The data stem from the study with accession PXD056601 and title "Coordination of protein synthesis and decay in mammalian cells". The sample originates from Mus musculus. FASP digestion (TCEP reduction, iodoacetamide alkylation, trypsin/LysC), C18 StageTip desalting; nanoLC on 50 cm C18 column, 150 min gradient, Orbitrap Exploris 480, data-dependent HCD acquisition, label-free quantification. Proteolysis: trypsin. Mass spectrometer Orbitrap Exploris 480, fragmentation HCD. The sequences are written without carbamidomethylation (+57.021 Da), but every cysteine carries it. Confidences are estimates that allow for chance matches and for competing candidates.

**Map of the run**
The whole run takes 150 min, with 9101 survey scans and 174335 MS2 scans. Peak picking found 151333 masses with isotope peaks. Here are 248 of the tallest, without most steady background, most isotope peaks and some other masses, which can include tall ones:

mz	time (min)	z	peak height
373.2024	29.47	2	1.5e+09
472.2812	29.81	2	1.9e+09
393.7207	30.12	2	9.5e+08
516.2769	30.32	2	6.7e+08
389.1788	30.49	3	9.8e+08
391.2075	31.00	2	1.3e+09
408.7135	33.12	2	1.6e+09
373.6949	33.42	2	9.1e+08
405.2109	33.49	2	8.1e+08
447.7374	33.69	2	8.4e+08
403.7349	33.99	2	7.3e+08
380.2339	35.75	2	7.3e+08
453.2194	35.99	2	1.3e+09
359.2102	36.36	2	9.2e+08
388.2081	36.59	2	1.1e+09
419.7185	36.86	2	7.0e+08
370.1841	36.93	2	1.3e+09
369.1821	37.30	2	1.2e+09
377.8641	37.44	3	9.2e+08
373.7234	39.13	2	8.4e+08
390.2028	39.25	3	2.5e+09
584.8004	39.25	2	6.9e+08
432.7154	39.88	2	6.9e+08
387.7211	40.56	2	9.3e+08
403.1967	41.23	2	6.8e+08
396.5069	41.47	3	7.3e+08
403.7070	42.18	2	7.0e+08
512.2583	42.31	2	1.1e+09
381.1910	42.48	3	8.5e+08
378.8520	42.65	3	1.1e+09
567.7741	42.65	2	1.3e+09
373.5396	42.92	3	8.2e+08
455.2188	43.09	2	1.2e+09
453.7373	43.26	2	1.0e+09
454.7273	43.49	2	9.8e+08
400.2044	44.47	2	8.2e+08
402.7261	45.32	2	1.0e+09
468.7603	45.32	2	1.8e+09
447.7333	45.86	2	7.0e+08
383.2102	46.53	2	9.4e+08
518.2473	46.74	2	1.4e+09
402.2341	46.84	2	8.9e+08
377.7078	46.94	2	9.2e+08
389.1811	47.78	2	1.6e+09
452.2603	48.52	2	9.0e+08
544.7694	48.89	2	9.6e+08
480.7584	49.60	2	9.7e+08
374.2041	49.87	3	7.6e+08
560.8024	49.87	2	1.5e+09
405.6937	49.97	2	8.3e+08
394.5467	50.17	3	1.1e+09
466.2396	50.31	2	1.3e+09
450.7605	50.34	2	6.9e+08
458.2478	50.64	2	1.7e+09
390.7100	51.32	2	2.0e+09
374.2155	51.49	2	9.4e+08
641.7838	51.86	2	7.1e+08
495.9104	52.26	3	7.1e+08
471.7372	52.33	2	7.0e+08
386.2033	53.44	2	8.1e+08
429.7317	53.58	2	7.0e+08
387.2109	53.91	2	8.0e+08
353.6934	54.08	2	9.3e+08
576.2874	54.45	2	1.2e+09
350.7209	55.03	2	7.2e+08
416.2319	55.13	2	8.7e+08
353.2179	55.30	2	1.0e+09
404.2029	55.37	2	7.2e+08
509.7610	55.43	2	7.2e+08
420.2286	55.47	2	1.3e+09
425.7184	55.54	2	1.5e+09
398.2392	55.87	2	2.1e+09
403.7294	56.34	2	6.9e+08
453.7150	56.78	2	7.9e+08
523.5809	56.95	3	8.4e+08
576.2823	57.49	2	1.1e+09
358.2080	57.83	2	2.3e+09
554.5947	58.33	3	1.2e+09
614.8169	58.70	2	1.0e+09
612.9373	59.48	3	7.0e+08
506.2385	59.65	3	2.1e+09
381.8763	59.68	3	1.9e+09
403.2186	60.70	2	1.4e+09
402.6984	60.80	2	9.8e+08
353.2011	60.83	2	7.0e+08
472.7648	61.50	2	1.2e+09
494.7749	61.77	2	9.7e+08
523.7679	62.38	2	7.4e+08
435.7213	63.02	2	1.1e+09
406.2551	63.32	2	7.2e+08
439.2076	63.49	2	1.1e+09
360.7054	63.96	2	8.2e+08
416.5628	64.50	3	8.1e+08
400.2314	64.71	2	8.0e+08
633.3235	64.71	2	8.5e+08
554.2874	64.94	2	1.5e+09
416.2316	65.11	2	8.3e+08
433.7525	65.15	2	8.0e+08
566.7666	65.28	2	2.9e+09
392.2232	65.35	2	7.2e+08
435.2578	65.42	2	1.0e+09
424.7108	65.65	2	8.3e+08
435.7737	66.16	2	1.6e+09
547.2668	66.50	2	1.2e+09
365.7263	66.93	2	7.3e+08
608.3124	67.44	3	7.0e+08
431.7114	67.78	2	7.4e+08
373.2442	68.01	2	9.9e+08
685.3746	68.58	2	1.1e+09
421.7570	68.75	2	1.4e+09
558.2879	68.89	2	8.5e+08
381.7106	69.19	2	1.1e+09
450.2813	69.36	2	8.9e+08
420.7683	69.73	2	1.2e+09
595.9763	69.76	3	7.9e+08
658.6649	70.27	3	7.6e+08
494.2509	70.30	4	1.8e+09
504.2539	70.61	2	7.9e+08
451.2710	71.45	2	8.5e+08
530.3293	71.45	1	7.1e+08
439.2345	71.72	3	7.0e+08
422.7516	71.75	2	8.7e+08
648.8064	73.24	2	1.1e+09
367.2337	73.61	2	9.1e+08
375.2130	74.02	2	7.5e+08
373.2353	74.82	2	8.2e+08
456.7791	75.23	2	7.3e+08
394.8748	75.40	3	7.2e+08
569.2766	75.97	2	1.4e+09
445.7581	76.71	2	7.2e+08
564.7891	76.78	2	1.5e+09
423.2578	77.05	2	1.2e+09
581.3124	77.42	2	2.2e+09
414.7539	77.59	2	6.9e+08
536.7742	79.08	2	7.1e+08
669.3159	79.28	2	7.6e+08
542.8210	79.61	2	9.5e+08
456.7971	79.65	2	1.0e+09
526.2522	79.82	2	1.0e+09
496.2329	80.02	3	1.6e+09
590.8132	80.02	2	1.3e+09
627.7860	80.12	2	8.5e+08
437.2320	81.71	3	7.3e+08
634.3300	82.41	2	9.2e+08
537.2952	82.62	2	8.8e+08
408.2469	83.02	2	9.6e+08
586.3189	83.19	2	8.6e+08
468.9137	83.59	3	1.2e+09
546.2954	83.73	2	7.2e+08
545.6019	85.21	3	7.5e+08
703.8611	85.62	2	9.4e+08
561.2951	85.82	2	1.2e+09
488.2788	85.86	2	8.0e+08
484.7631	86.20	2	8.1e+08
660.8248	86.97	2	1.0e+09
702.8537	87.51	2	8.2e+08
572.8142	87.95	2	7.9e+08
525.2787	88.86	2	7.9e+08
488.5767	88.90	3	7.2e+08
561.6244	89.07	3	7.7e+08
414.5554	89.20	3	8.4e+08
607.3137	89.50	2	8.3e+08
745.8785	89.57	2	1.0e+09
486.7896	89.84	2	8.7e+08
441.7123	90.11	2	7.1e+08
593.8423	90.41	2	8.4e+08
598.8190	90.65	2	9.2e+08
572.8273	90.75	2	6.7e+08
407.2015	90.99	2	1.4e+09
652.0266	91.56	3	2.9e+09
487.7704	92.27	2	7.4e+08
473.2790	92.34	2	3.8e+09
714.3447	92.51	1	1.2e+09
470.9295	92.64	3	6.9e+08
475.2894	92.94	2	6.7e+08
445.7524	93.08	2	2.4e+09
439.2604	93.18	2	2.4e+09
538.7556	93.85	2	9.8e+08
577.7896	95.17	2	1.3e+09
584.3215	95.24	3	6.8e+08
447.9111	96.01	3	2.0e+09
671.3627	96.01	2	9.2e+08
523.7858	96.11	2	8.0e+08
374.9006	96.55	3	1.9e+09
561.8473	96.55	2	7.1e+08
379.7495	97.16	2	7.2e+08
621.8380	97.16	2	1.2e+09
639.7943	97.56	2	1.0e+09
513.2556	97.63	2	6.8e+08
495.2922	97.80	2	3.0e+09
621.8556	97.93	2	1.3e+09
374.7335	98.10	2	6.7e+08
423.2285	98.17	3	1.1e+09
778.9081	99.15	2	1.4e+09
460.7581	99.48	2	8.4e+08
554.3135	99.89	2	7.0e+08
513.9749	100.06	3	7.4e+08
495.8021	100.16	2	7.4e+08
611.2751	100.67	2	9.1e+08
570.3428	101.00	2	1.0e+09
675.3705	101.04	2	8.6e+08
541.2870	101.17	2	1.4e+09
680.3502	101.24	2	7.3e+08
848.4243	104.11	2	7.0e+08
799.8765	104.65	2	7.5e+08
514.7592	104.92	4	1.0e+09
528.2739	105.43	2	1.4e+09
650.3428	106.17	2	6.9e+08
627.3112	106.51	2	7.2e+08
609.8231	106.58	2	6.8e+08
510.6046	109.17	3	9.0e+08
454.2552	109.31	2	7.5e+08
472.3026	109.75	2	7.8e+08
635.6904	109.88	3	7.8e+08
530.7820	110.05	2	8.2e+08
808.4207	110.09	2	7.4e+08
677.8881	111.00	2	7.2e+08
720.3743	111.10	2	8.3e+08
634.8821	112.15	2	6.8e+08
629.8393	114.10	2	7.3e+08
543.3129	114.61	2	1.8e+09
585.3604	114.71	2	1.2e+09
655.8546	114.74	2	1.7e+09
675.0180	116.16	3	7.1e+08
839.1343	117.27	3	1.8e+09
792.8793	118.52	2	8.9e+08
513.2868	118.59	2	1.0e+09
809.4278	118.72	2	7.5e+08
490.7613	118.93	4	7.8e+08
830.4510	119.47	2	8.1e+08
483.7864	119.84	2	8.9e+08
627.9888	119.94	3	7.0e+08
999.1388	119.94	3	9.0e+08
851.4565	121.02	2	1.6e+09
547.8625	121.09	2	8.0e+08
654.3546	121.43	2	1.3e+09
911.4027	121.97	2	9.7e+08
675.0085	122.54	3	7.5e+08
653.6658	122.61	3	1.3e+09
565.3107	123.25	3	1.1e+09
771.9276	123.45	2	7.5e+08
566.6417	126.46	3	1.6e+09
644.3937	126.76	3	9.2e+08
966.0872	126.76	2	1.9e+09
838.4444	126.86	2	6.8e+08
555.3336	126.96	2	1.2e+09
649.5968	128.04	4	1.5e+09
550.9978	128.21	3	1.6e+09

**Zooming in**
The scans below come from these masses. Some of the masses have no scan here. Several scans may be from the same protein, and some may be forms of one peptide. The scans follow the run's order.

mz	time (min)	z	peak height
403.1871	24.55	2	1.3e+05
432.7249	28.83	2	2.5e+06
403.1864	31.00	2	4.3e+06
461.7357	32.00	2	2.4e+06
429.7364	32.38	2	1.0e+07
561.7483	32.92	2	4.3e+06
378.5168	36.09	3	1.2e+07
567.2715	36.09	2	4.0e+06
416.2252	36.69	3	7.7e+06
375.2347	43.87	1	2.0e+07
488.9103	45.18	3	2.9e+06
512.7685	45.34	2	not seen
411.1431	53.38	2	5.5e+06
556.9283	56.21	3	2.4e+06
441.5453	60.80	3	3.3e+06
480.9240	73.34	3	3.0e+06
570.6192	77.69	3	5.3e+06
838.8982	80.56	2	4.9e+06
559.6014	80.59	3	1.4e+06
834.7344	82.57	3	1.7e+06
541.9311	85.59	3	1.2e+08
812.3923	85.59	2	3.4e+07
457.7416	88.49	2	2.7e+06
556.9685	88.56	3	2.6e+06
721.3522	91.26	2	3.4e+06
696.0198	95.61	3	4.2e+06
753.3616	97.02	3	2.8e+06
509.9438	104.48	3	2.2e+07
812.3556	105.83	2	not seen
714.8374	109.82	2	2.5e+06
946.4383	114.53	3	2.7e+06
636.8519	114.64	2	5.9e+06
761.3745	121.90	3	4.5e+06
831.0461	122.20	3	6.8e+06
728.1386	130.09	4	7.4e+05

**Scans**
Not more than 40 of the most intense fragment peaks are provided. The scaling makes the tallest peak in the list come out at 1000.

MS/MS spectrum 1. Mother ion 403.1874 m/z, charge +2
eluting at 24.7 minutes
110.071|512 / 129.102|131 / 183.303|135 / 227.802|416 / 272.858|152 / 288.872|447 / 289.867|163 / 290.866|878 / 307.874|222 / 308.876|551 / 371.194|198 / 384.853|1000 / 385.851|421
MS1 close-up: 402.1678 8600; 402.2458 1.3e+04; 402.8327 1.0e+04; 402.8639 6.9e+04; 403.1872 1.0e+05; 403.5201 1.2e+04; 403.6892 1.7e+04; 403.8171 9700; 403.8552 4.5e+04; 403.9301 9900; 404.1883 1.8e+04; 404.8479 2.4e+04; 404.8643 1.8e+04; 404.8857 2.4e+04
Peptide: KDENGDK
Reliability: tentative, 60%
Could also be: none of these (tentative, 40%)
Protein: Interleukin-18 (Il18, P70380), if the peptide is right
Identified fragments: 129.10 is y1-H2O

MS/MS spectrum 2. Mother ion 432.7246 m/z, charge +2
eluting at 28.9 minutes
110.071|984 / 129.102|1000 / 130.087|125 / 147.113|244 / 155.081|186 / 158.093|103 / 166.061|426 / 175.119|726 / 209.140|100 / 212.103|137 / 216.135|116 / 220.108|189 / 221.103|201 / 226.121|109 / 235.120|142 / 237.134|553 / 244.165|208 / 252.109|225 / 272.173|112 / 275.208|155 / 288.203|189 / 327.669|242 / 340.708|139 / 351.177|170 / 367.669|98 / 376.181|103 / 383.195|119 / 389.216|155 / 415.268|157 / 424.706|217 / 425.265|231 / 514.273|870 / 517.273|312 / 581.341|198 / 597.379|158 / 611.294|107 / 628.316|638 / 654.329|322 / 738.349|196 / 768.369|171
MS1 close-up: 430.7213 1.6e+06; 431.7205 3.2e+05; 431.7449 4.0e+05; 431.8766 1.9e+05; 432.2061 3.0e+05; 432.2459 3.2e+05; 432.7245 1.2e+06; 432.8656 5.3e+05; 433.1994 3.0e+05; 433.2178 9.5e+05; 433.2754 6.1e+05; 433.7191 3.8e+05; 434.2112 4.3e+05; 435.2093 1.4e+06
Peptide: VHNPAGNR
Reliability: good, 95%
Could also be: none
Protein: Testin (Tes, Q921W7)
Identified fragments: 110.07 is immonium H | 514.27 is y5 | 175.12 is y1 | 628.32 is y6 | 237.13 is b2 | 252.11 is internal HN | 351.18 is b3 | 212.10 is internal NP | 383.20 is y7++ | 226.12 is internal PAG | 611.29 is y6-NH3 | 158.09 is y1-NH3 | 209.14 is a2

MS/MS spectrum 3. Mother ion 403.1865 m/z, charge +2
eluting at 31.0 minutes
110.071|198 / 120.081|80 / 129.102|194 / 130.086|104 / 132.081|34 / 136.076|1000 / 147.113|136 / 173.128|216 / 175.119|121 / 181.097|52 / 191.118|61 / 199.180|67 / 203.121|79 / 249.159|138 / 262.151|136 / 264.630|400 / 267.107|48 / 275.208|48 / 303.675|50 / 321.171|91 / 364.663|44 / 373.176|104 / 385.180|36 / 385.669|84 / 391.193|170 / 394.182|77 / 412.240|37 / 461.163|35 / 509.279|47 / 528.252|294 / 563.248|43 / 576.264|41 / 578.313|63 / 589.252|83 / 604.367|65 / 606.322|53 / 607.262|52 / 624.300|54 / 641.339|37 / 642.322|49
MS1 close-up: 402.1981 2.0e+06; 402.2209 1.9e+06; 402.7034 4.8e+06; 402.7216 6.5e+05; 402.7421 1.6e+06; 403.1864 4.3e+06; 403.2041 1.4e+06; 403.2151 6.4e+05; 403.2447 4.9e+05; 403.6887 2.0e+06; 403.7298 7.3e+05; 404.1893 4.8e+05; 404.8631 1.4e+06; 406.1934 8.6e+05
Peptide: KDENGDK
Reliability: good, 85%
Could also be: none of these (speculative, 15%)
Protein: Interleukin-18 (Il18, P70380)
Identified fragments: 129.10 is y1-H2O | 147.11 is y1 | 373.18 is b3 | 130.09 is y1-NH3 | 394.18 is precursor-H2O++

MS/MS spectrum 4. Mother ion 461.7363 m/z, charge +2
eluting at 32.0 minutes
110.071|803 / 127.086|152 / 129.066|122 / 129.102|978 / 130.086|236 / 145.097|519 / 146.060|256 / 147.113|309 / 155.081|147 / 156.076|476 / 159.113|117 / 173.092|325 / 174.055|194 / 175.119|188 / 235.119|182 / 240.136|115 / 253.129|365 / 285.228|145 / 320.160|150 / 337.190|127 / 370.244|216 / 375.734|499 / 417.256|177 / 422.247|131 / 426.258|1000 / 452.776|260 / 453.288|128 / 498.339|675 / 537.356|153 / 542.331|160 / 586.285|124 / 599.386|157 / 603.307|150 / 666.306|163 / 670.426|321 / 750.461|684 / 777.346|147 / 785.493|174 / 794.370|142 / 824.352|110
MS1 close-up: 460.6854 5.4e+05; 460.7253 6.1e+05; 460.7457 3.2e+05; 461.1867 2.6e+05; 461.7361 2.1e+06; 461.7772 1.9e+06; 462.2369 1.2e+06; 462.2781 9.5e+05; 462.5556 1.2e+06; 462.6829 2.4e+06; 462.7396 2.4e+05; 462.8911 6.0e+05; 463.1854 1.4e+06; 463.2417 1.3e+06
Peptide: KQEAEW[Trp->Kynurenin]K
Reliability: tentative, 40%
Could also be: none of these (tentative, 60%)
Protein: Clathrin light chain A (Clta, O08585), if the peptide is right
Identified fragments: 129.10 is y1-H2O | 147.11 is y1 | 130.09 is y1-NH3 | 666.31 is y5 | 320.16 is y2-NH3 | 777.35 is y6-NH3 | 794.37 is y6 | 337.19 is y2 | 586.29 is b5 | 240.14 is b2-NH3

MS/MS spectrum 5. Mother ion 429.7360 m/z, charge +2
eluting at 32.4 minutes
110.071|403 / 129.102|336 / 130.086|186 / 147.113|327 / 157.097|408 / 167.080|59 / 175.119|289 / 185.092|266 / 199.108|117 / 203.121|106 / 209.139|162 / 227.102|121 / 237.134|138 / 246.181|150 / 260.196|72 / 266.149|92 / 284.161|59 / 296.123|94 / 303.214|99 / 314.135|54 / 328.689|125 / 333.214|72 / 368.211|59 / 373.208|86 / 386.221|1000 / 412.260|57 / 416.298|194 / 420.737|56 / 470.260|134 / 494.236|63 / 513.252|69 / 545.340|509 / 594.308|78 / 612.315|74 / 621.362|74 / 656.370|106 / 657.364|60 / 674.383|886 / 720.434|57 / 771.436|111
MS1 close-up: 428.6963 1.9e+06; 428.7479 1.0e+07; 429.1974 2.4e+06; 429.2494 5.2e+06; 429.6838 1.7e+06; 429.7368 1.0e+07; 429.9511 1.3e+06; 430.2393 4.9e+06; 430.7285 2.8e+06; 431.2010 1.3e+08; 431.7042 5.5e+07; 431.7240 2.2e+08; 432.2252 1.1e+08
Peptide: SPEEIKR
Reliability: firm, 99%
Could also be: none
Protein: 3-mercaptopyruvate sulfurtransferase (Mpst, Q99J99)
Identified fragments: 386.22 is y6++ | 674.38 is y5 | 545.34 is y4 | 157.10 is a2 | 175.12 is y1 | 185.09 is b2 | 416.30 is y3 | 328.69 is y5-H2O++ | 227.10 is internal PE | 199.11 is internal PE-CO | 771.44 is y6 | 656.37 is y5-H2O | 303.21 is y2 | 296.12 is b3-H2O | 167.08 is b2-H2O | 420.74 is precursor-H2O++ | 314.14 is b3

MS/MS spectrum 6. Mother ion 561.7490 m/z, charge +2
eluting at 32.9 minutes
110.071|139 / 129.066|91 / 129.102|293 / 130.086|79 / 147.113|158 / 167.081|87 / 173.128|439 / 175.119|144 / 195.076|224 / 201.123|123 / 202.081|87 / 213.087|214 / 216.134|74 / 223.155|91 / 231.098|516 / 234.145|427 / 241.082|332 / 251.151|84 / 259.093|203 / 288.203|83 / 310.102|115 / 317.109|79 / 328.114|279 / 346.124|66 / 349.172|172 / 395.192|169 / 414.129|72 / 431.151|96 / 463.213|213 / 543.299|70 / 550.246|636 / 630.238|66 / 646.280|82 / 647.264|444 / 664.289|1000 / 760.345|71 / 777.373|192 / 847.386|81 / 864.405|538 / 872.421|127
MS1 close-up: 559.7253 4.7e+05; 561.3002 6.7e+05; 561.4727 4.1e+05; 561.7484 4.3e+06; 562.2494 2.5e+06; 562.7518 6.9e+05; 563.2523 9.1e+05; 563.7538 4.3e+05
Peptide: EESLNSNDSK
Reliability: firm, 99%
Could also be: none
Protein: Ribosome quality control complex subunit NEMF (Nemf, Q8CCP0)
Identified fragments: 664.29 is y6 | 550.25 is y5 | 864.41 is y8 | 231.10 is a2 | 647.26 is y6-NH3 | 173.13 is internal SL-CO | 234.15 is y2 | 241.08 is b2-H2O | 129.10 is y1-H2O | 328.11 is b3-H2O | 463.21 is y4 | 259.09 is b2 | 777.37 is y7 | 349.17 is y3 | 147.11 is y1 | 201.12 is internal SL | 431.15 is internal NSND | 202.08 is internal NS | 646.28 is y6-H2O | 847.39 is y8-NH3 | 130.09 is y1-NH3 | 317.11 is internal SND | 216.13 is y2-H2O | 760.35 is y7-NH3 | 346.12 is b3

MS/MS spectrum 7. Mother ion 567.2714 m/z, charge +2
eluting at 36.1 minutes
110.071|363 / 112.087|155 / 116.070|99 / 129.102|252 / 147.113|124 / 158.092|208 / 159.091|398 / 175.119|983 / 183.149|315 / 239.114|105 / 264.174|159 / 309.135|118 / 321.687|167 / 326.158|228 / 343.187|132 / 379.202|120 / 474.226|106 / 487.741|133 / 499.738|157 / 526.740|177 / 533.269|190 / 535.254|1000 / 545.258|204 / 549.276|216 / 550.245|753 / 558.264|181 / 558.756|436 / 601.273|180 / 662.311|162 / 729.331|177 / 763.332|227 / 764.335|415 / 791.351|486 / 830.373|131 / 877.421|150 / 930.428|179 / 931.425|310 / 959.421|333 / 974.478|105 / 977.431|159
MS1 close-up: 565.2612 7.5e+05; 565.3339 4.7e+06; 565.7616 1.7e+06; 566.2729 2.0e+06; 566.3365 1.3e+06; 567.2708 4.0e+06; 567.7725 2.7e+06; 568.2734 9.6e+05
Peptide: WREEQTER
Reliability: firm, 99%
Could also be: none
Protein: Clathrin light chain A (Clta, O08585)
Identified fragments: 175.12 is y1 | 791.35 is y6 | 558.76 is precursor-NH3++ | 159.09 is immonium W | 959.42 is b7 | 931.43 is a7 | 326.16 is b2-NH3 | 158.09 is y1-NH3 | 533.27 is y4 | 558.26 is precursor-H2O++ | 601.27 is b4 | 930.43 is y7-NH3 | 729.33 is b5 | 662.31 is y5 | 112.09 is immonium R-NH3 | 343.19 is b2 | 830.37 is b6 | 474.23 is y7++

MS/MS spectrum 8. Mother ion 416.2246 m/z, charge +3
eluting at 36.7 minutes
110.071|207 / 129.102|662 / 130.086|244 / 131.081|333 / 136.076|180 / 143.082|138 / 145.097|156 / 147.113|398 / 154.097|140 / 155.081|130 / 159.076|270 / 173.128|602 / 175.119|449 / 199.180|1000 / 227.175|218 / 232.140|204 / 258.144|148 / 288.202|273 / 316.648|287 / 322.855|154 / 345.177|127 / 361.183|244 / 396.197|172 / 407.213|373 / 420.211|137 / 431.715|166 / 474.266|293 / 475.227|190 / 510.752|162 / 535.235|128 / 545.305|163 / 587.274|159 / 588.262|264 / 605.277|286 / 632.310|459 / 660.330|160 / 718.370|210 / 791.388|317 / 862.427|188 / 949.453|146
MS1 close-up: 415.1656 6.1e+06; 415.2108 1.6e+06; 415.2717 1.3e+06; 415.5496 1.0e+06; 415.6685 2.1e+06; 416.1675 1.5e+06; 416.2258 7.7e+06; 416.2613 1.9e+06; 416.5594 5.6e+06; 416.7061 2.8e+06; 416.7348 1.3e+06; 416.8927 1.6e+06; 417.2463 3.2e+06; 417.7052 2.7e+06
Peptide: LLASAGSNKEEK
Reliability: good, 90%
Could also be: none
Protein: Ribosome quality control complex subunit NEMF (Nemf, Q8CCP0)
Identified fragments: 199.18 is a2 | 129.10 is y1-H2O | 147.11 is y1 | 791.39 is y7 | 130.09 is y1-NH3 | 227.18 is b2 | 475.23 is y9++ | 862.43 is y8 | 396.20 is y7++ | 431.72 is y8++ | 510.75 is y10++ | 258.14 is y2-H2O | 949.45 is y9

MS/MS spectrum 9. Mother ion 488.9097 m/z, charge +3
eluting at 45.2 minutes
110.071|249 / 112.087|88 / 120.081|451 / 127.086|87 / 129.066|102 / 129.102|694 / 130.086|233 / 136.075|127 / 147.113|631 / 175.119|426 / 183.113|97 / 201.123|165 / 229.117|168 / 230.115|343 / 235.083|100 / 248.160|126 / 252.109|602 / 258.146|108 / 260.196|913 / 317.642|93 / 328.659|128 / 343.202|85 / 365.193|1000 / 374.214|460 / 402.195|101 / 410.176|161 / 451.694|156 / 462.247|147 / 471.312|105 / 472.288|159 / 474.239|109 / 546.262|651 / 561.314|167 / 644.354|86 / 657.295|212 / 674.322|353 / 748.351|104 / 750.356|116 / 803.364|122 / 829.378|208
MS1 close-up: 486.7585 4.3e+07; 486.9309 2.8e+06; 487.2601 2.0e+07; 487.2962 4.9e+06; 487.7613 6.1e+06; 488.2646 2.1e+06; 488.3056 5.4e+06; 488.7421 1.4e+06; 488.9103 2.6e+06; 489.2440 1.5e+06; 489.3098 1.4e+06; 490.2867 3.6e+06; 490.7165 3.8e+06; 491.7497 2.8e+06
Peptide: NHIPVTEQGDAQR
Reliability: firm, 99%
Could also be: none
Protein: Gem-associated protein 6 (Gemin6, Q9CX53)
Identified fragments: 365.19 is b3 | 546.26 is y5 | 252.11 is b2 | 374.21 is y3 | 175.12 is y1 | 674.32 is y6 | 110.07 is immonium H | 657.30 is y6-NH3 | 561.31 is b5 | 201.12 is internal VT | 462.25 is b4 | 328.66 is y6-H2O++ | 803.36 is y7 | 235.08 is b2-NH3 | 183.11 is internal VT-H2O | 112.09 is immonium R-NH3 | 644.35 is b6-H2O

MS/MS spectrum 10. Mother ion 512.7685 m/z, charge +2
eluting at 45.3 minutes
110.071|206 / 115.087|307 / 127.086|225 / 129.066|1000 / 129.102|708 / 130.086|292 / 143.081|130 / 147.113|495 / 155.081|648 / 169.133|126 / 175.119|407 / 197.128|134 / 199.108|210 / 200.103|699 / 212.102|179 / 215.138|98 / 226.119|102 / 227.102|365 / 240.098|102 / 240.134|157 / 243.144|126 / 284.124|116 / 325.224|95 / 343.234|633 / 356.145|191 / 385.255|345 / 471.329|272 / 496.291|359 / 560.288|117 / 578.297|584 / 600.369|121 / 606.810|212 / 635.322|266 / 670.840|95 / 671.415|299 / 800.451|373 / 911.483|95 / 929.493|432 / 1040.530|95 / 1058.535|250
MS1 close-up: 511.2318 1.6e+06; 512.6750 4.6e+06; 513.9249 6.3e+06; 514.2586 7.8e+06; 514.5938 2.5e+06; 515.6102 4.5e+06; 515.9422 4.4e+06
Peptide: QQQLHQSR
Reliability: good, 90%
Could also be: none
Protein: Protein hinderin (Kiaa1328, Q6NZK5)
Identified fragments: 175.12 is y1 | 635.32 is b5 | 110.07 is immonium H | 240.10 is b2-NH3

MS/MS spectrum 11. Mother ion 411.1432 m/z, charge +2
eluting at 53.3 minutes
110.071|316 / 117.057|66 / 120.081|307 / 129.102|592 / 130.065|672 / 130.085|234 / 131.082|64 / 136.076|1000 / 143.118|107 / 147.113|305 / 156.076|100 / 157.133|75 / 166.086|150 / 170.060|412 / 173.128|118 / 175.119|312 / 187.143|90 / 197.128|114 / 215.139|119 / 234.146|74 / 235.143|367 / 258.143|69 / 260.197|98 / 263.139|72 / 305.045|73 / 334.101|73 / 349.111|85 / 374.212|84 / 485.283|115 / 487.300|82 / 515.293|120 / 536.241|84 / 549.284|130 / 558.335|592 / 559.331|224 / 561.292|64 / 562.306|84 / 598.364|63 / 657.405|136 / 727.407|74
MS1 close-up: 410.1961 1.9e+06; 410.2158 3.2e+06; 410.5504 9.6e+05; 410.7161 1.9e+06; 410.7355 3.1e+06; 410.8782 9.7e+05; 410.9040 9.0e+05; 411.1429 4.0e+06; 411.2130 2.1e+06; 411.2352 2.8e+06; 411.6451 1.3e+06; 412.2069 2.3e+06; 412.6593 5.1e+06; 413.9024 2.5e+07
Peptide: no peptide assigned

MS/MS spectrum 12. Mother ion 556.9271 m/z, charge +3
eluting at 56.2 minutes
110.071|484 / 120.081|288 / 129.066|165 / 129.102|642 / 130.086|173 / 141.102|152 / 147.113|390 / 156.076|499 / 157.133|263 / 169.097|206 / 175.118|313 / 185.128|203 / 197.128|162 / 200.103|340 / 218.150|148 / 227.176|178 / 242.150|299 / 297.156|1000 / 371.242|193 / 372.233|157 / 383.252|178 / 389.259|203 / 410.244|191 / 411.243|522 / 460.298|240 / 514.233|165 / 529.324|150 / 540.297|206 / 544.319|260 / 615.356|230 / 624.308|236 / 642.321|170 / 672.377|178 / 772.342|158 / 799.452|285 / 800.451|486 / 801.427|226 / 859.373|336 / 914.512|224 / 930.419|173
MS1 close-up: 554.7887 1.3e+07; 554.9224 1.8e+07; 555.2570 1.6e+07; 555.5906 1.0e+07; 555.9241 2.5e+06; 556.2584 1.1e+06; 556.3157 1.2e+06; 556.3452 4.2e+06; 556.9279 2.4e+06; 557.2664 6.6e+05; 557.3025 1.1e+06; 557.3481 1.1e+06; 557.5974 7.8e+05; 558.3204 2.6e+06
Peptide: QNAISQPASGSTFSHH
Reliability: fair, 80%
Could also be: none of these (speculative, 20%)
Protein: Ubiquitin-associated protein 2-like (Ubap2l, Q80X50), if the peptide is right
Identified fragments: 297.16 is internal QPA | 156.08 is y1 | 110.07 is immonium H | 859.37 is y8 | 120.08 is immonium F | 624.31 is b6-H2O | 930.42 is y9 | 642.32 is b6 | 514.23 is y10++ | 772.34 is y7

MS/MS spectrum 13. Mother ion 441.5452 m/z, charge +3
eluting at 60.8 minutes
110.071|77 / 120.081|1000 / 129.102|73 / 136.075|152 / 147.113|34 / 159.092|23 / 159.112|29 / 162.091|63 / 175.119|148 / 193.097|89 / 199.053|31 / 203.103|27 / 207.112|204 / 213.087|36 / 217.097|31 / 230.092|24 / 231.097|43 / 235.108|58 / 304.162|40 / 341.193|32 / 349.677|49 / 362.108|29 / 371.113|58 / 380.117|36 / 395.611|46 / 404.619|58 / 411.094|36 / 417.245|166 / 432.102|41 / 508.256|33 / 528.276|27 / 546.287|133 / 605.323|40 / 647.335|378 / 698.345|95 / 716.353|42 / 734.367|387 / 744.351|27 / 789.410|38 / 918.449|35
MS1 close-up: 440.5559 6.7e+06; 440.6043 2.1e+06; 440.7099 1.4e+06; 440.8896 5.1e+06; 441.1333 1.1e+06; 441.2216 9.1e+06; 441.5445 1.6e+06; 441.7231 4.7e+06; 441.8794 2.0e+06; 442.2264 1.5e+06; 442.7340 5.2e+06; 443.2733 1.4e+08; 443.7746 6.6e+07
Peptide: GYSPEDLEEKR
Reliability: good, 90%
Could also be: none
Protein: Gem-associated protein 6 (Gemin6, Q9CX53)
Identified fragments: 136.08 is immonium Y | 175.12 is y1 | 193.10 is a2 | 789.41 is y6 | 918.45 is y7 | 508.26 is y8++
Probable second peptide in the scan: FSTELER [z=2] - 235.11 is b2 | 304.16 is y2 | 417.25 is y3 | 546.29 is y4 | 647.34 is y5 | 734.37 is y6

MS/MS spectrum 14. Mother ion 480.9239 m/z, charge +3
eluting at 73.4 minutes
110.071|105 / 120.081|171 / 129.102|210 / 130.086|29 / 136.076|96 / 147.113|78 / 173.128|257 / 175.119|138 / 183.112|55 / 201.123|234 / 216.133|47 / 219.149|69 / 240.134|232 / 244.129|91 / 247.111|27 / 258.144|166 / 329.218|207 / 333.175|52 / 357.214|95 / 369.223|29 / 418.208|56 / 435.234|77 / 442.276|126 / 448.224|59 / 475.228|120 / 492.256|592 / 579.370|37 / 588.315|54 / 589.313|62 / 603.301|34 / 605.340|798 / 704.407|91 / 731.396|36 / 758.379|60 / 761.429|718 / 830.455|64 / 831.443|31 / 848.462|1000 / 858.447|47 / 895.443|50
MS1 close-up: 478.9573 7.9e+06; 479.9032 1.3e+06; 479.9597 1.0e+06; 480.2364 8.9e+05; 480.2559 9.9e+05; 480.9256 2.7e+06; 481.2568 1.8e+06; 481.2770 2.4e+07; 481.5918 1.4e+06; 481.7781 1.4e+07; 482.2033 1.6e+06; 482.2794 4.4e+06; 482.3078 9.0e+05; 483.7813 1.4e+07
Peptide: VFSVIHSNDPVAR
Reliability: good, 90%
Could also be: none
Protein: Integrator complex subunit 7 (Ints7, Q7TQK1)
Identified fragments: 120.08 is immonium F | 175.12 is y1 | 442.28 is y4 | 110.07 is immonium H | 219.15 is a2 | 758.38 is y7 | 448.22 is y8++ | 895.44 is y8
Probable second peptide in the scan: ISGVIGPYR [z=2] - 201.12 is b2 | 258.14 is b3 | 357.21 is b4 | 435.23 is y3 | 492.26 is y4 | 605.34 is y5 | 704.41 is y6 | 761.43 is y7 | 848.46 is y8

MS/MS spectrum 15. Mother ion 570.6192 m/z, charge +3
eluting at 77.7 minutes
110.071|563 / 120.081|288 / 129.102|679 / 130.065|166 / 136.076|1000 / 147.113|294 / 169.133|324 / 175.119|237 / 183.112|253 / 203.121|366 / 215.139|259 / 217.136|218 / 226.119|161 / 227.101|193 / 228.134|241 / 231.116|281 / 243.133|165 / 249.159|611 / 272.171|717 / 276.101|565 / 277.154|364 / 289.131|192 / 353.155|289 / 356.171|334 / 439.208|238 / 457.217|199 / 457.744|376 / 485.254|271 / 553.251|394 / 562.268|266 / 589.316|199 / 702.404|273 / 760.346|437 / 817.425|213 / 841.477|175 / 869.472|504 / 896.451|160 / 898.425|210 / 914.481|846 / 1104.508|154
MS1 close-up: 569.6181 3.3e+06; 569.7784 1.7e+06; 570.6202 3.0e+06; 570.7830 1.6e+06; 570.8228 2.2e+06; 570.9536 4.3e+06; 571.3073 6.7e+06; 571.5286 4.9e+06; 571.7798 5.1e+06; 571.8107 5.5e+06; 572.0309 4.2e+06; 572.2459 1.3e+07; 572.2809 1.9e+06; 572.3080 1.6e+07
Peptide: IYVMVTDKPVCKPC
Reliability: fair, 70%
Could also be: none of these (speculative, 30%)
Protein: Testin (Tes, Q921W7), if the peptide is right
Identified fragments: 136.08 is immonium Y | 249.16 is a2 | 276.10 is y2 | 760.35 is y6 | 277.15 is b2 | 485.25 is internal KPVC | 1104.51 is y9

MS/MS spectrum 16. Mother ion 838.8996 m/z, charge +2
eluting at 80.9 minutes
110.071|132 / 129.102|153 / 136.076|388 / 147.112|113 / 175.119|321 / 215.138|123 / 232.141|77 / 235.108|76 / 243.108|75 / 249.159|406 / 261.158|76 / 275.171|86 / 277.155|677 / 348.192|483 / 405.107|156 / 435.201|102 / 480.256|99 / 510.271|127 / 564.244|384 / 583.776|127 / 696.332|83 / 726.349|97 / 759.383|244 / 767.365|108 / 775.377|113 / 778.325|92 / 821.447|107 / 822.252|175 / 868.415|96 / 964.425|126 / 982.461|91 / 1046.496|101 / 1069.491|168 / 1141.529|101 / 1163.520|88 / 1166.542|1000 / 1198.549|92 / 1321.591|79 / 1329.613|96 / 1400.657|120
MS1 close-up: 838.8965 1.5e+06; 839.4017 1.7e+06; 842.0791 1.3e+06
Peptide: IYAYPSNTASETGFR
Reliability: firm, 99%
Could also be: none
Protein: Transmembrane protein 192 (Tmem192, Q9CXT7)
Identified fragments: 1166.54 is y11 | 277.16 is b2 | 348.19 is b3 | 249.16 is a2 | 136.08 is immonium Y | 175.12 is y1 | 1069.49 is y10 | 583.78 is y11++ | 1400.66 is y13 | 767.37 is y7 | 480.26 is y4 | 1329.61 is y12 | 868.42 is y8 | 982.46 is y9 | 696.33 is y6 | 235.11 is internal YA

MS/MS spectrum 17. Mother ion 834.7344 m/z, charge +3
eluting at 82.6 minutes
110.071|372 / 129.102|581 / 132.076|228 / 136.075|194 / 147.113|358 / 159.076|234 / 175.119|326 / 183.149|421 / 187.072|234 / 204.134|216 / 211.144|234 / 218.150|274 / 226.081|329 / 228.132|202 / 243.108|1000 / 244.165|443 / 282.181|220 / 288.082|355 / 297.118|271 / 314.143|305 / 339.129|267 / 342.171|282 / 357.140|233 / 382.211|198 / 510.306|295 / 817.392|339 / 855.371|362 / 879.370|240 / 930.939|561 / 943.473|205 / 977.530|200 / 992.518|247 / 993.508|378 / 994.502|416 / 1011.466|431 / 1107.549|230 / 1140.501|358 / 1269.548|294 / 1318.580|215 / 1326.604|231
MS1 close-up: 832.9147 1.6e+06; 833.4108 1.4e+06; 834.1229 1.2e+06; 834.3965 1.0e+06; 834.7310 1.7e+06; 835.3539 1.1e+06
Peptide: QNAISQPASGSTFSHHSMVSMLGK
Reliability: tentative, 60%
Could also be: none of these (tentative, 40%)
Protein: Ubiquitin-associated protein 2-like (Ubap2l, Q80X50), if the peptide is right
Identified fragments: 243.11 is b2 | 129.10 is y1-H2O | 930.94 is y18++ | 110.07 is immonium H | 147.11 is y1 | 226.08 is b2-NH3 | 314.14 is b3 | 297.12 is b3-NH3 | 204.13 is y2

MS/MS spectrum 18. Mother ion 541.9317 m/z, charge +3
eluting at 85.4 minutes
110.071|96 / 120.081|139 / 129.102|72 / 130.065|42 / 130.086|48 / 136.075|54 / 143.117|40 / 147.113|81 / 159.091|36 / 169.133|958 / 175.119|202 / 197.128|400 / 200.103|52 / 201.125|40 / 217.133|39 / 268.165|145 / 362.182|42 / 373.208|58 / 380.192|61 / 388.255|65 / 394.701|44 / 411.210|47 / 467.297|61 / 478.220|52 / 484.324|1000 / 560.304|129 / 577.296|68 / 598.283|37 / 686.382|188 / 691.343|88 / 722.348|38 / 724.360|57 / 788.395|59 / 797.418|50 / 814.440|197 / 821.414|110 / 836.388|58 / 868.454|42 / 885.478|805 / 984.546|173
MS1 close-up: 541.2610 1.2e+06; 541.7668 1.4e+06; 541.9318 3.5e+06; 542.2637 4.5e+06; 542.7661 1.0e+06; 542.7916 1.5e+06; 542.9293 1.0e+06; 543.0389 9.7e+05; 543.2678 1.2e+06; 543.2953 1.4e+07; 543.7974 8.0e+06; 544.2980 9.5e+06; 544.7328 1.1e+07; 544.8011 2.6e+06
Peptide: ELHLNDNPMGDAGLK
Reliability: good, 90%
Could also be: none
Protein: Ribonuclease inhibitor (Rnh1, Q91VI7)
Identified fragments: 560.30 is y6 | 110.07 is immonium H | 691.34 is y7 | 147.11 is y1 | 129.10 is y1-H2O | 388.26 is y4 | 380.19 is b3 | 788.40 is y8 | 836.39 is b7 | 130.09 is y1-NH3 | 394.70 is y8++ | 362.18 is b3-H2O | 722.35 is b6

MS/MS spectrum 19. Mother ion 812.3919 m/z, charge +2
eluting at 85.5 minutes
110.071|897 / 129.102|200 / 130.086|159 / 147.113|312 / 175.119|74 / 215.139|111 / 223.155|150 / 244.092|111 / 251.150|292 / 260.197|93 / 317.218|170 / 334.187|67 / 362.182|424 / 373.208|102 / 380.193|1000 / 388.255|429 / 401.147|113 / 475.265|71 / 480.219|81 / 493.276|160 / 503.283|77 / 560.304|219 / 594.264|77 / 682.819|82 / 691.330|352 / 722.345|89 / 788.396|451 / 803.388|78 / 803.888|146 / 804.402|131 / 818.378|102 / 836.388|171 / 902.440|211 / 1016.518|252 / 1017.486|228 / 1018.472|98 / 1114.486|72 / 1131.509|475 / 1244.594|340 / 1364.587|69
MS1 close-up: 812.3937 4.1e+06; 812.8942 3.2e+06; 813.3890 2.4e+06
Same neutral mass as scan 18, at another charge and at about the same time. Recurring here: scan 18's b3, b6, b7, y1, y4, y6 and y8.
Peptide: ELHLNDNPMGDAGLK
Reliability: firm, 99%
Could also be: none
Protein: Ribonuclease inhibitor (Rnh1, Q91VI7)
Identified fragments: 380.19 is b3 | 110.07 is immonium H | 1131.51 is y11 | 788.40 is y8 | 388.26 is y4 | 362.18 is b3-H2O | 691.33 is y13++ | 1244.59 is y12 | 147.11 is y1 | 251.15 is internal LH | 560.30 is y6 | 902.44 is y9 | 129.10 is y1-H2O | 836.39 is b7 | 317.22 is y3 | 493.28 is b4 | 130.09 is y1-NH3 | 223.16 is internal LH-CO | 803.89 is precursor-H2O++ isotope | 401.15 is internal PMGD | 215.14 is a2 | 244.09 is internal GDA | 818.38 is b7-H2O | 260.20 is y2 | 722.35 is b6 | 682.82 is y13-NH3++ | 480.22 is internal HLND | 803.39 is precursor-H2O++ | 503.28 is y5 | 1114.49 is y11-NH3 | 475.27 is b4-H2O | 1364.59 is b13

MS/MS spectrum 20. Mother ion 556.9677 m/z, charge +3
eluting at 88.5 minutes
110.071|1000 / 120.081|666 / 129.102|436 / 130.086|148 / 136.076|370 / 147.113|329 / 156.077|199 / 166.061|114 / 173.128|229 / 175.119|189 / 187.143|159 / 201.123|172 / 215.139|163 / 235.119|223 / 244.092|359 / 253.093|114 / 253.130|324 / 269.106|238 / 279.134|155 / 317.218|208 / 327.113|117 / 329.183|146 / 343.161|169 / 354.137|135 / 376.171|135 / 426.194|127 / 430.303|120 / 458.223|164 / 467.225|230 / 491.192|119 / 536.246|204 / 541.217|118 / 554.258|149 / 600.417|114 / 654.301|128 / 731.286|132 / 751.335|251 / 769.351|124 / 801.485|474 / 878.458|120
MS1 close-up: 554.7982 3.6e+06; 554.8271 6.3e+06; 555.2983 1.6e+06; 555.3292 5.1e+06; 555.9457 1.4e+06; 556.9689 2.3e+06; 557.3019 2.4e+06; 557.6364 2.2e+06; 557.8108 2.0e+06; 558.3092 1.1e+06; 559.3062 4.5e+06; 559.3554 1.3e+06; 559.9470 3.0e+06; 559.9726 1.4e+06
Peptide: HTDISQSVSNGLIGIK
Reliability: firm, 99%
Could also be: none
Protein: Anaphase-promoting complex subunit 4 (Anapc4, Q91W96)
Identified fragments: 110.07 is immonium H | 801.49 is y8 | 129.10 is y1-H2O | 147.11 is y1 | 751.34 is b7-H2O | 467.23 is b4 | 173.13 is internal IS-CO | 317.22 is y3 | 536.25 is b5-H2O | 201.12 is internal IS | 554.26 is b5 | 130.09 is y1-NH3 | 329.18 is internal ISQ | 354.14 is b3 | 376.17 is b7-H2O++ | 426.19 is b8-NH3++ | 769.35 is b7 | 430.30 is y4 | 600.42 is y6

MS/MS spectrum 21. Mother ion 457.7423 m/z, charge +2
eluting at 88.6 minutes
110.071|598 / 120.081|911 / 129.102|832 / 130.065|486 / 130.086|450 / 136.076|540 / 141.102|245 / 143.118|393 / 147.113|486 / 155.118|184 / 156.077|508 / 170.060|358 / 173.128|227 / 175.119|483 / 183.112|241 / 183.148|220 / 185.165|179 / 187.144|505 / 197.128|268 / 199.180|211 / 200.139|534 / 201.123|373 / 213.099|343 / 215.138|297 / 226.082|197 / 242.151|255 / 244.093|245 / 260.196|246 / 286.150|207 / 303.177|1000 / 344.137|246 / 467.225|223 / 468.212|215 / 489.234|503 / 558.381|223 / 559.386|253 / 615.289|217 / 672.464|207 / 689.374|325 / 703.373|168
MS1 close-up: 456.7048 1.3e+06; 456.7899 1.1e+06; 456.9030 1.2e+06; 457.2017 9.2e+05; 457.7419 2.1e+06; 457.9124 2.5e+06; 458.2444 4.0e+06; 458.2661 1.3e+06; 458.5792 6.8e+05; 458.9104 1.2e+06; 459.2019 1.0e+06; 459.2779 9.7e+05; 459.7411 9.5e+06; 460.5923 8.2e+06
Peptide: LSVTGIMGH
Reliability: firm, 99%
Could also be: none
Protein: Gem-associated protein 6 (Gemin6, Q9CX53)
Identified fragments: 110.07 is immonium H | 156.08 is y1 | 201.12 is b2 | 213.10 is y2 | 344.14 is y3 | 183.11 is b2-H2O | 173.13 is a2 | 615.29 is y6

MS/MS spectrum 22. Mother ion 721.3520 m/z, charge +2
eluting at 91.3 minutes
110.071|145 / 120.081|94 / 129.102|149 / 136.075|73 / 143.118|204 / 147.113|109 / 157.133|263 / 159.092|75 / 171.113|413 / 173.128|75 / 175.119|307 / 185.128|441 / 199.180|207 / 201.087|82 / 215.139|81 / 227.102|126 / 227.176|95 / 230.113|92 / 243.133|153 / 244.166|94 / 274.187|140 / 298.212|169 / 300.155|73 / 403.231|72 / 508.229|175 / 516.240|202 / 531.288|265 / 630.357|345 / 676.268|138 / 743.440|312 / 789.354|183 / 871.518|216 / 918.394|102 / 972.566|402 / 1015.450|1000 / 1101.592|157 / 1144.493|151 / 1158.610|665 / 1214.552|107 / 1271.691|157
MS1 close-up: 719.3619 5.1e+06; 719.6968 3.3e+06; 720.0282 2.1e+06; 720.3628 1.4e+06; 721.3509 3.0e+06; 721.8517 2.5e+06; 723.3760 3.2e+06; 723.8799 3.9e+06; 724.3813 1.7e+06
Peptide: ALLEPELCPEDR
Reliability: firm, 99%
Could also be: none
Protein: EEF1A lysine methyltransferase 4 (Eef1akmt4, P0DPE0) (or a close relative)
Identified fragments: 1015.45 is y8 | 185.13 is b2 | 175.12 is y1 | 157.13 is a2 | 516.24 is y4 | 789.35 is y6 | 508.23 is y8++ | 298.21 is b3 | 1144.49 is y9 | 676.27 is y5 | 918.39 is y7
Probable second peptide in the scan: VALGETQLVQEVR [z=2] - 171.11 is b2 | 274.19 is y2 | 403.23 is y3 | 531.29 is y4 | 630.36 is y5 | 743.44 is y6 | 1101.59 is y9 | 1158.61 is y10 | 1271.69 is y11

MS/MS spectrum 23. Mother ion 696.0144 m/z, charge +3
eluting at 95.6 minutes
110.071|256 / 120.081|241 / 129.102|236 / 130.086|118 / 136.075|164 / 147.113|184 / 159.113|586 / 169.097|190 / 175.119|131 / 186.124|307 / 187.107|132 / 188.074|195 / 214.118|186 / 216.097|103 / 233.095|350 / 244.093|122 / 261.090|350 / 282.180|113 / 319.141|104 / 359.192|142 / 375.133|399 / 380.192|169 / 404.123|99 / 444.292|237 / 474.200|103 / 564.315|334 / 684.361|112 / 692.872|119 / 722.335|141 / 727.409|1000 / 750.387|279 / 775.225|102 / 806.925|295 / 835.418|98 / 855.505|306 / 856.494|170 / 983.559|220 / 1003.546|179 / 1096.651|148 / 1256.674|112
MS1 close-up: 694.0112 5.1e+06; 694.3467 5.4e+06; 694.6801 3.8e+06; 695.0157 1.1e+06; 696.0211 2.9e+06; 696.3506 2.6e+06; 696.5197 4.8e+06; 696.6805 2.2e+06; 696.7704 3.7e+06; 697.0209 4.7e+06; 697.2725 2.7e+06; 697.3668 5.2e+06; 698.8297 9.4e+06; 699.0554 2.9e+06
Peptide: MENVIDQCLQKPADVIGR
Reliability: good, 90%
Could also be: none
Protein: Anaphase-promoting complex subunit 4 (Anapc4, Q91W96)
Identified fragments: 727.41 is y7 | 375.13 is b3 | 261.09 is b2 | 233.10 is a2 | 186.12 is internal NV-CO | 855.51 is y8 | 806.93 is y14++ | 750.39 is y13++ | 444.29 is y4 | 983.56 is y9 | 169.10 is internal PA | 214.12 is internal NV | 1096.65 is y10 | 175.12 is y1 | 244.09 is internal EN | 692.87 is y12++ | 684.36 is y12-NH3++ | 1256.67 is y11 | 474.20 is b4 | 216.10 is internal EN-CO | 404.12 is internal DQC

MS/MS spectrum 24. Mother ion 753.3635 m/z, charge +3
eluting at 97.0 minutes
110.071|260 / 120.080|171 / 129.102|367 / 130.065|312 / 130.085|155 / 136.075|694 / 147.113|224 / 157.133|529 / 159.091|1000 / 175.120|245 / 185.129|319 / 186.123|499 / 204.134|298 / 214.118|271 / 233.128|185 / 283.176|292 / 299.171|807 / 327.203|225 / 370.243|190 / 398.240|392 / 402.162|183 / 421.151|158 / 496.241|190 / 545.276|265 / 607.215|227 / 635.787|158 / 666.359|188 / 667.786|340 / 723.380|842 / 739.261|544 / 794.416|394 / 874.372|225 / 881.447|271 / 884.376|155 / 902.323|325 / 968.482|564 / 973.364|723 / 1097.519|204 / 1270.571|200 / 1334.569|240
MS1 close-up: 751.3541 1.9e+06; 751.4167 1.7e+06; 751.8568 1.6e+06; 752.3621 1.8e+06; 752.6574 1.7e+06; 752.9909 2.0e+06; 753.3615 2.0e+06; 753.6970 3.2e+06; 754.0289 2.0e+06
Peptide: AINVLLEGNPDTHSW[Dioxidation]EM[Oxidation]VGK
Reliability: speculative, 35%
Could also be: none of these (fair, 65%)
Protein: Ubiquitin-associated protein 2-like (Ubap2l, Q80X50), if the peptide is right
Identified fragments: 159.09 is immonium W | 299.17 is b3 | 157.13 is a2 | 186.12 is y2-H2O | 398.24 is b4 | 129.10 is y1-H2O | 667.79 is y11++ | 185.13 is b2 | 204.13 is y2 | 110.07 is immonium H | 1334.57 is y11 | 874.37 is y15++ | 327.20 is internal INV | 147.11 is y1 | 1270.57 is y11-CH4SO | 370.24 is a4 | 635.79 is y11-CH4SO++ | 130.09 is y1-NH3 | 884.38 is y7

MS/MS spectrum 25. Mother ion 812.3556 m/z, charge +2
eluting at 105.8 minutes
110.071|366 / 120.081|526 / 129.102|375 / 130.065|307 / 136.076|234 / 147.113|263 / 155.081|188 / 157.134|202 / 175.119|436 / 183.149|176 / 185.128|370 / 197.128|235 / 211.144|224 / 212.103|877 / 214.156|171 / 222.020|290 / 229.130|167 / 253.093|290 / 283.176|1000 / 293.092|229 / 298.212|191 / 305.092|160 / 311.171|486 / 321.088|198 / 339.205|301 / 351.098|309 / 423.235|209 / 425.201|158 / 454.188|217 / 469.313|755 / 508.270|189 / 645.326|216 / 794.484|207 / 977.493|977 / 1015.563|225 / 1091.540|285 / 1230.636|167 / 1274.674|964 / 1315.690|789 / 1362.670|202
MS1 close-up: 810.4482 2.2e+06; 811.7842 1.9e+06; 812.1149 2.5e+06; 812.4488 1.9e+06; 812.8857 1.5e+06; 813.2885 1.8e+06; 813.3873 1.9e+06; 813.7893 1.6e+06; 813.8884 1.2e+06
Peptide: ENCEGFELHFWR
Reliability: good, 90%
Could also be: none
Protein: Testin (Tes, Q921W7)
Identified fragments: 120.08 is immonium F | 175.12 is y1 | 110.07 is immonium H | 1091.54 is y8 | 645.33 is y4 | 508.27 is y3

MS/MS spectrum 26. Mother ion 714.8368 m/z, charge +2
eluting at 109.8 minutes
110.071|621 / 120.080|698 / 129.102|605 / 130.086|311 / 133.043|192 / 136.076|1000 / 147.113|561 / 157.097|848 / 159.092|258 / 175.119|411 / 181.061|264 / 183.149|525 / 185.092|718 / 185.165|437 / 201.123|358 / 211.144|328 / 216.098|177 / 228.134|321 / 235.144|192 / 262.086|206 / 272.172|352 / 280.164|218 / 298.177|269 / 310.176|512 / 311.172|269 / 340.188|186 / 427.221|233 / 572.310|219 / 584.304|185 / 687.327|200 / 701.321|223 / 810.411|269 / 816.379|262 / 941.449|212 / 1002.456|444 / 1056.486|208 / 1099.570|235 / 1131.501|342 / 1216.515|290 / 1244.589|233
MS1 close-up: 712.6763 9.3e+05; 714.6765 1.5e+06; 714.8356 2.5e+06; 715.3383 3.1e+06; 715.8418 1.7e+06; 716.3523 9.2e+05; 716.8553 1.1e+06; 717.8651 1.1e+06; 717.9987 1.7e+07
Peptide: SPLEWEDYVYK
Reliability: firm, 99%
Could also be: none
Protein: Gem-associated protein 6 (Gemin6, Q9CX53)
Identified fragments: 136.08 is immonium Y | 157.10 is a2 | 185.09 is b2 | 129.10 is y1-H2O | 147.11 is y1 | 183.15 is internal PL-CO | 310.18 is y2 | 1002.46 is y7 | 1131.50 is y8 | 211.14 is internal PL | 130.09 is y1-NH3 | 298.18 is b3 | 816.38 is y6 | 159.09 is immonium W | 1244.59 is y9 | 427.22 is b4 | 572.31 is y4 | 280.16 is b3-H2O | 687.33 is y5 | 340.19 is internal PLE

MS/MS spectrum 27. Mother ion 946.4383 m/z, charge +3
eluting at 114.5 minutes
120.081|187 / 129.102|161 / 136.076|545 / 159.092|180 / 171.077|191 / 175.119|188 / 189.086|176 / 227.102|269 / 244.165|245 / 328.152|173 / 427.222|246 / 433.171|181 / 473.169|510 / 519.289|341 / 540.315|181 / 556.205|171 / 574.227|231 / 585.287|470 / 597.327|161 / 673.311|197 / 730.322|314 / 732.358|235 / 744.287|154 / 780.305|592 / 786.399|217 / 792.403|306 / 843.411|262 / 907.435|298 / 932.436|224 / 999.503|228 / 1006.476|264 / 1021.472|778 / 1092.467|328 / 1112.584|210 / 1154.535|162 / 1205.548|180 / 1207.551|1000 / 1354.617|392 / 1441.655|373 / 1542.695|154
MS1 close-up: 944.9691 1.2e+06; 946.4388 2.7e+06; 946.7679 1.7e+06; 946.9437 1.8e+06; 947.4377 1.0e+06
Peptide: no confident match
A peptide near this m/z would explain some peaks: LCYHVLGTDQSEDILCAEFPDEPK [z=3] - 244.17 is y2 | 585.29 is y5 | 673.31 is b5 | 732.36 is y6 | 786.40 is b6 | 932.44 is y8 | 1092.47 is y9 | 1205.55 is y10

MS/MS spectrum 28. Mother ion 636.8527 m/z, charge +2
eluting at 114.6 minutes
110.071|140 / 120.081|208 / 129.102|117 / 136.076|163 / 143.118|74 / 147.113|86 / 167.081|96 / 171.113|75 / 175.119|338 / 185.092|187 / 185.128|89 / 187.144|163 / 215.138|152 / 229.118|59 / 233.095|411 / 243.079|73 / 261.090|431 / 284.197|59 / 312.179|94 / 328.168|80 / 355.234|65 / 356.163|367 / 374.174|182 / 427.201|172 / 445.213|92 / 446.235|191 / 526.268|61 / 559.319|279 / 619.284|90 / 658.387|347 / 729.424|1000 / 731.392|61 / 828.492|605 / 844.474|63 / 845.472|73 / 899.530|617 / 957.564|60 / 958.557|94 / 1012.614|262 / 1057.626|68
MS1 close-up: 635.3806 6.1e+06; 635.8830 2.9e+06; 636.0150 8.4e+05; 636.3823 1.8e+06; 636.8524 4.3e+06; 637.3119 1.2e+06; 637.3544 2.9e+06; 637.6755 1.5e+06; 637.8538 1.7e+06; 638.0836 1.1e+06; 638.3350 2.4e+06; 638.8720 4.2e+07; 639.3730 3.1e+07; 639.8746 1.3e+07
Peptide: EMLAVAVLAAER
Reliability: firm, 99%
Could also be: none
Protein: Golgi-resident adenosine 3',5'-bisphosphate 3'-phosphatase (Bpnt2, Q80V26)
Identified fragments: 729.42 is y7 | 899.53 is y9 | 828.49 is y8 | 261.09 is b2 | 233.10 is a2 | 356.16 is b3-H2O | 658.39 is y6 | 175.12 is y1 | 559.32 is y5 | 1012.61 is y10 | 446.24 is y4 | 374.17 is b3 | 427.20 is b4-H2O | 445.21 is b4 | 185.13 is internal LA | 171.11 is internal AV | 143.12 is internal AV-CO | 243.08 is b2-H2O | 355.23 is internal LAVA | 526.27 is b5-H2O | 284.20 is internal LAV

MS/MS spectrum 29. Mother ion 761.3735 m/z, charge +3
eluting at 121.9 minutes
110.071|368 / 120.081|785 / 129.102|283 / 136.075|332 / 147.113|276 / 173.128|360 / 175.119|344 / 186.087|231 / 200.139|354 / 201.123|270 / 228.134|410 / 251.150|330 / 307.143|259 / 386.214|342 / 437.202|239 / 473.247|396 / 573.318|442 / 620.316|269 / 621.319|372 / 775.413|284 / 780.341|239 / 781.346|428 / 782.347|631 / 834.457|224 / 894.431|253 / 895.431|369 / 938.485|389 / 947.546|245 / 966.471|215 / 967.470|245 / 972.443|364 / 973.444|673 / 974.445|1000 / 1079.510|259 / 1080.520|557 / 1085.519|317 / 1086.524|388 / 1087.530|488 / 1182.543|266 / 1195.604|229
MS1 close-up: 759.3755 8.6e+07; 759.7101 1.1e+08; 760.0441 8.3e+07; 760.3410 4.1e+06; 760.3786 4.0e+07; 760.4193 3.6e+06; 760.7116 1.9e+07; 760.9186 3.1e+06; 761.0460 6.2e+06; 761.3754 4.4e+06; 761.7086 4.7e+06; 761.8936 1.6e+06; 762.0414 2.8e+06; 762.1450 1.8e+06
Peptide: LSLQNCGLTEAGCGILPGMLR with a sodium ion in place of a proton (+21.982 Da) (unlocalised)
Reliability: tentative, 40%
Could also be: none of these (tentative, 60%)
Protein: Ribonuclease inhibitor (Rnh1, Q91VI7), if the peptide is right
Identified fragments: 573.32 is y5 | 173.13 is a2 | 175.12 is y1 | 201.12 is b2

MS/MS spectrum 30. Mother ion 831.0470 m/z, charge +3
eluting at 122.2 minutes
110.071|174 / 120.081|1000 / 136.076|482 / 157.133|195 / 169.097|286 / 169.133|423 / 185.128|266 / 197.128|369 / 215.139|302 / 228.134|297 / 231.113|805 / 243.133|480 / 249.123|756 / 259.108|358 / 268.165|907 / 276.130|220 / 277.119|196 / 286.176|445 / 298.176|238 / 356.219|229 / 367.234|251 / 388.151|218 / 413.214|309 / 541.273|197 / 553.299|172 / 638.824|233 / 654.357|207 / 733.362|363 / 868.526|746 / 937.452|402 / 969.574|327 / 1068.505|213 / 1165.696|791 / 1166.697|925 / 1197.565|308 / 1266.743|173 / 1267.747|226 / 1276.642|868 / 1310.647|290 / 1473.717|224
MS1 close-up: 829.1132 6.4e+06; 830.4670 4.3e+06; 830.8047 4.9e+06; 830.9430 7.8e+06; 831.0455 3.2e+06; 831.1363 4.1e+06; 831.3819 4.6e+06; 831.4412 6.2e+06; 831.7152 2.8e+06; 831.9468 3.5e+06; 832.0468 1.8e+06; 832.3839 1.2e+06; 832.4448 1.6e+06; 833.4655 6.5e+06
Peptide: EFESSFQYYLENNWLQHEK
Reliability: good, 90%
Could also be: none
Protein: Small ribosomal subunit protein mS29 (Dap3, Q9ER88)
Identified fragments: 120.08 is immonium F | 249.12 is a2 | 136.08 is immonium Y | 937.45 is y7-NH3 | 259.11 is b2-H2O | 413.21 is y3 | 1197.57 is y9 | 1310.65 is y10 | 1473.72 is y11 | 388.15 is b3-H2O | 654.36 is y5 | 541.27 is y4 | 277.12 is b2 | 110.07 is immonium H
Probable second peptide in the scan: ELILSSEPSPAVTPVTPTTLIAPR [z=3] - 243.13 is b2 | 356.22 is b3 | 868.53 is y8 | 969.57 is y9 | 1165.70 is y11 | 1266.74 is y12

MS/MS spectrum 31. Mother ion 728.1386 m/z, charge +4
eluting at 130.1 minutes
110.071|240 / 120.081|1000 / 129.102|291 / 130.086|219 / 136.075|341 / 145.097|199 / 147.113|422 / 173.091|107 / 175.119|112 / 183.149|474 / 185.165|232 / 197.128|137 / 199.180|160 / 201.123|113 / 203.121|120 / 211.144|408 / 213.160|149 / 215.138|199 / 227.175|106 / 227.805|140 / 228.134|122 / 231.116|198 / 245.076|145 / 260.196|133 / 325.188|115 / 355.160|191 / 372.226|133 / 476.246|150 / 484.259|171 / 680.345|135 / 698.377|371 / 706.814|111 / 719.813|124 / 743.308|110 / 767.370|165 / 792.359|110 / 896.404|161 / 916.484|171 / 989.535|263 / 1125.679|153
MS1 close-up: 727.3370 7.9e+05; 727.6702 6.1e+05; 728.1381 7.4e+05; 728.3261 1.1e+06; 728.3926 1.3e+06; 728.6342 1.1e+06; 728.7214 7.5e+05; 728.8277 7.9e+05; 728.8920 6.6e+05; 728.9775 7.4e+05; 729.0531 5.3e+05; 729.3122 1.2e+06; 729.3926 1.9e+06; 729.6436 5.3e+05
Peptide: VLNPLLPYGPALIEHCLIESGFSGNAK
Reliability: tentative, 60%
Could also be: none of these (tentative, 40%)
Protein: Ribosome quality control complex subunit NEMF (Nemf, Q8CCP0), if the peptide is right
Identified fragments: 120.08 is immonium F | 147.11 is y1 | 136.08 is immonium Y | 129.10 is y1-H2O | 110.07 is immonium H | 185.17 is a2 | 130.09 is y1-NH3 | 767.37 is y8 | 896.40 is y9 | 476.25 is y5 | 213.16 is b2 | 325.19 is internal LNP | 201.12 is y2-NH3

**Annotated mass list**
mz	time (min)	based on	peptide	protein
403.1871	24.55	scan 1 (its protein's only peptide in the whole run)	KDENGDK (uncertain)	Il18, if the peptide is right (rests on one peptide)
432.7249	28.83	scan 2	VHNPAGNR	Tes
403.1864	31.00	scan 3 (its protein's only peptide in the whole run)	KDENGDK	Il18 (rests on one peptide)
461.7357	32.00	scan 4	KQEAEW[Trp->Kynurenin]K (only a guess)	Clta, if the peptide is right
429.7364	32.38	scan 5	SPEEIKR	Mpst
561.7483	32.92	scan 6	EESLNSNDSK	Nemf
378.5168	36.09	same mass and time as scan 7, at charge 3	WREEQTER	Clta
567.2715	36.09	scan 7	WREEQTER	Clta
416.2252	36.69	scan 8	LLASAGSNKEEK	Nemf
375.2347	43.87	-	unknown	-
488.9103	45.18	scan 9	NHIPVTEQGDAQR	Gemin6
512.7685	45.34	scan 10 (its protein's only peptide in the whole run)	QQQLHQSR	Kiaa1328 (rests on one peptide)
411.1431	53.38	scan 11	unknown	-
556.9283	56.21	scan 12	QNAISQPASGSTFSHH (uncertain)	Ubap2l, if the peptide is right
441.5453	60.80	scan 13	GYSPEDLEEKR	Gemin6
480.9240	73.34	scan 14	VFSVIHSNDPVAR	Ints7
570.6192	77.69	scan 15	IYVMVTDKPVCKPC (uncertain)	Tes, if the peptide is right
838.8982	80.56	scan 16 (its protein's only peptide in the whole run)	IYAYPSNTASETGFR	Tmem192 (rests on one peptide)
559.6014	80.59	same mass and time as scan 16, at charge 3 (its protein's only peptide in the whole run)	IYAYPSNTASETGFR	Tmem192 (rests on one peptide)
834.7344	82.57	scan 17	QNAISQPASGSTFSHHSMVSMLGK (uncertain)	Ubap2l, if the peptide is right
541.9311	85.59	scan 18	ELHLNDNPMGDAGLK	Rnh1
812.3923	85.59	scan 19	ELHLNDNPMGDAGLK	Rnh1
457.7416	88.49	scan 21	LSVTGIMGH	Gemin6
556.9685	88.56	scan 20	HTDISQSVSNGLIGIK	Anapc4
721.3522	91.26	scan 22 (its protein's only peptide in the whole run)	ALLEPELCPEDR	Eef1akmt4 (or a close relative) (rests on one peptide)
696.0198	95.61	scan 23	MENVIDQCLQKPADVIGR	Anapc4
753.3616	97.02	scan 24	AINVLLEGNPDTHSW[Dioxidation]EM[Oxidation]VGK (only a guess)	Ubap2l, if the peptide is right
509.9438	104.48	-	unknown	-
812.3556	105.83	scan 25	ENCEGFELHFWR	Tes
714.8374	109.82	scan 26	SPLEWEDYVYK	Gemin6
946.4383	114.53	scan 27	unknown	-
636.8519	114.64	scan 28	EMLAVAVLAAER	Bpnt2
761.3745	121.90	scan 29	LSLQNCGLTEAGCGILPGMLR + a sodium ion in place of a proton (+21.982 Da) (site open) (only a guess)	Rnh1, if the peptide is right
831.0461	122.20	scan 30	EFESSFQYYLENNWLQHEK	Dap3
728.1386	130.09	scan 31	VLNPLLPYGPALIEHCLIESGFSGNAK (uncertain)	Nemf, if the peptide is right

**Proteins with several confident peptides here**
- Scans 2 and 25: 2 peptides of Testin (Tes, Q921W7). These scans cover residues 27-38 and 205-212 of its 419 residues. Scan 15 may belong here too.
- Scans 6 and 8: 2 peptides of Ribosome quality control complex subunit NEMF (Nemf, Q8CCP0). These scans cover residues 789-798 and 886-897 of its 1064 residues. Scan 31 may belong here too.
- Scans 9, 13, 21 and 26: 4 peptides of Gem-associated protein 6 (Gemin6, Q9CX53). These scans cover residues 8-18, 54-62, 92-102 and 112-124 of its 166 residues.
- Scans 20 and 23: 2 peptides of Anaphase-promoting complex subunit 4 (Anapc4, Q91W96). These scans cover residues 529-546 and 604-619 of its 807 residues.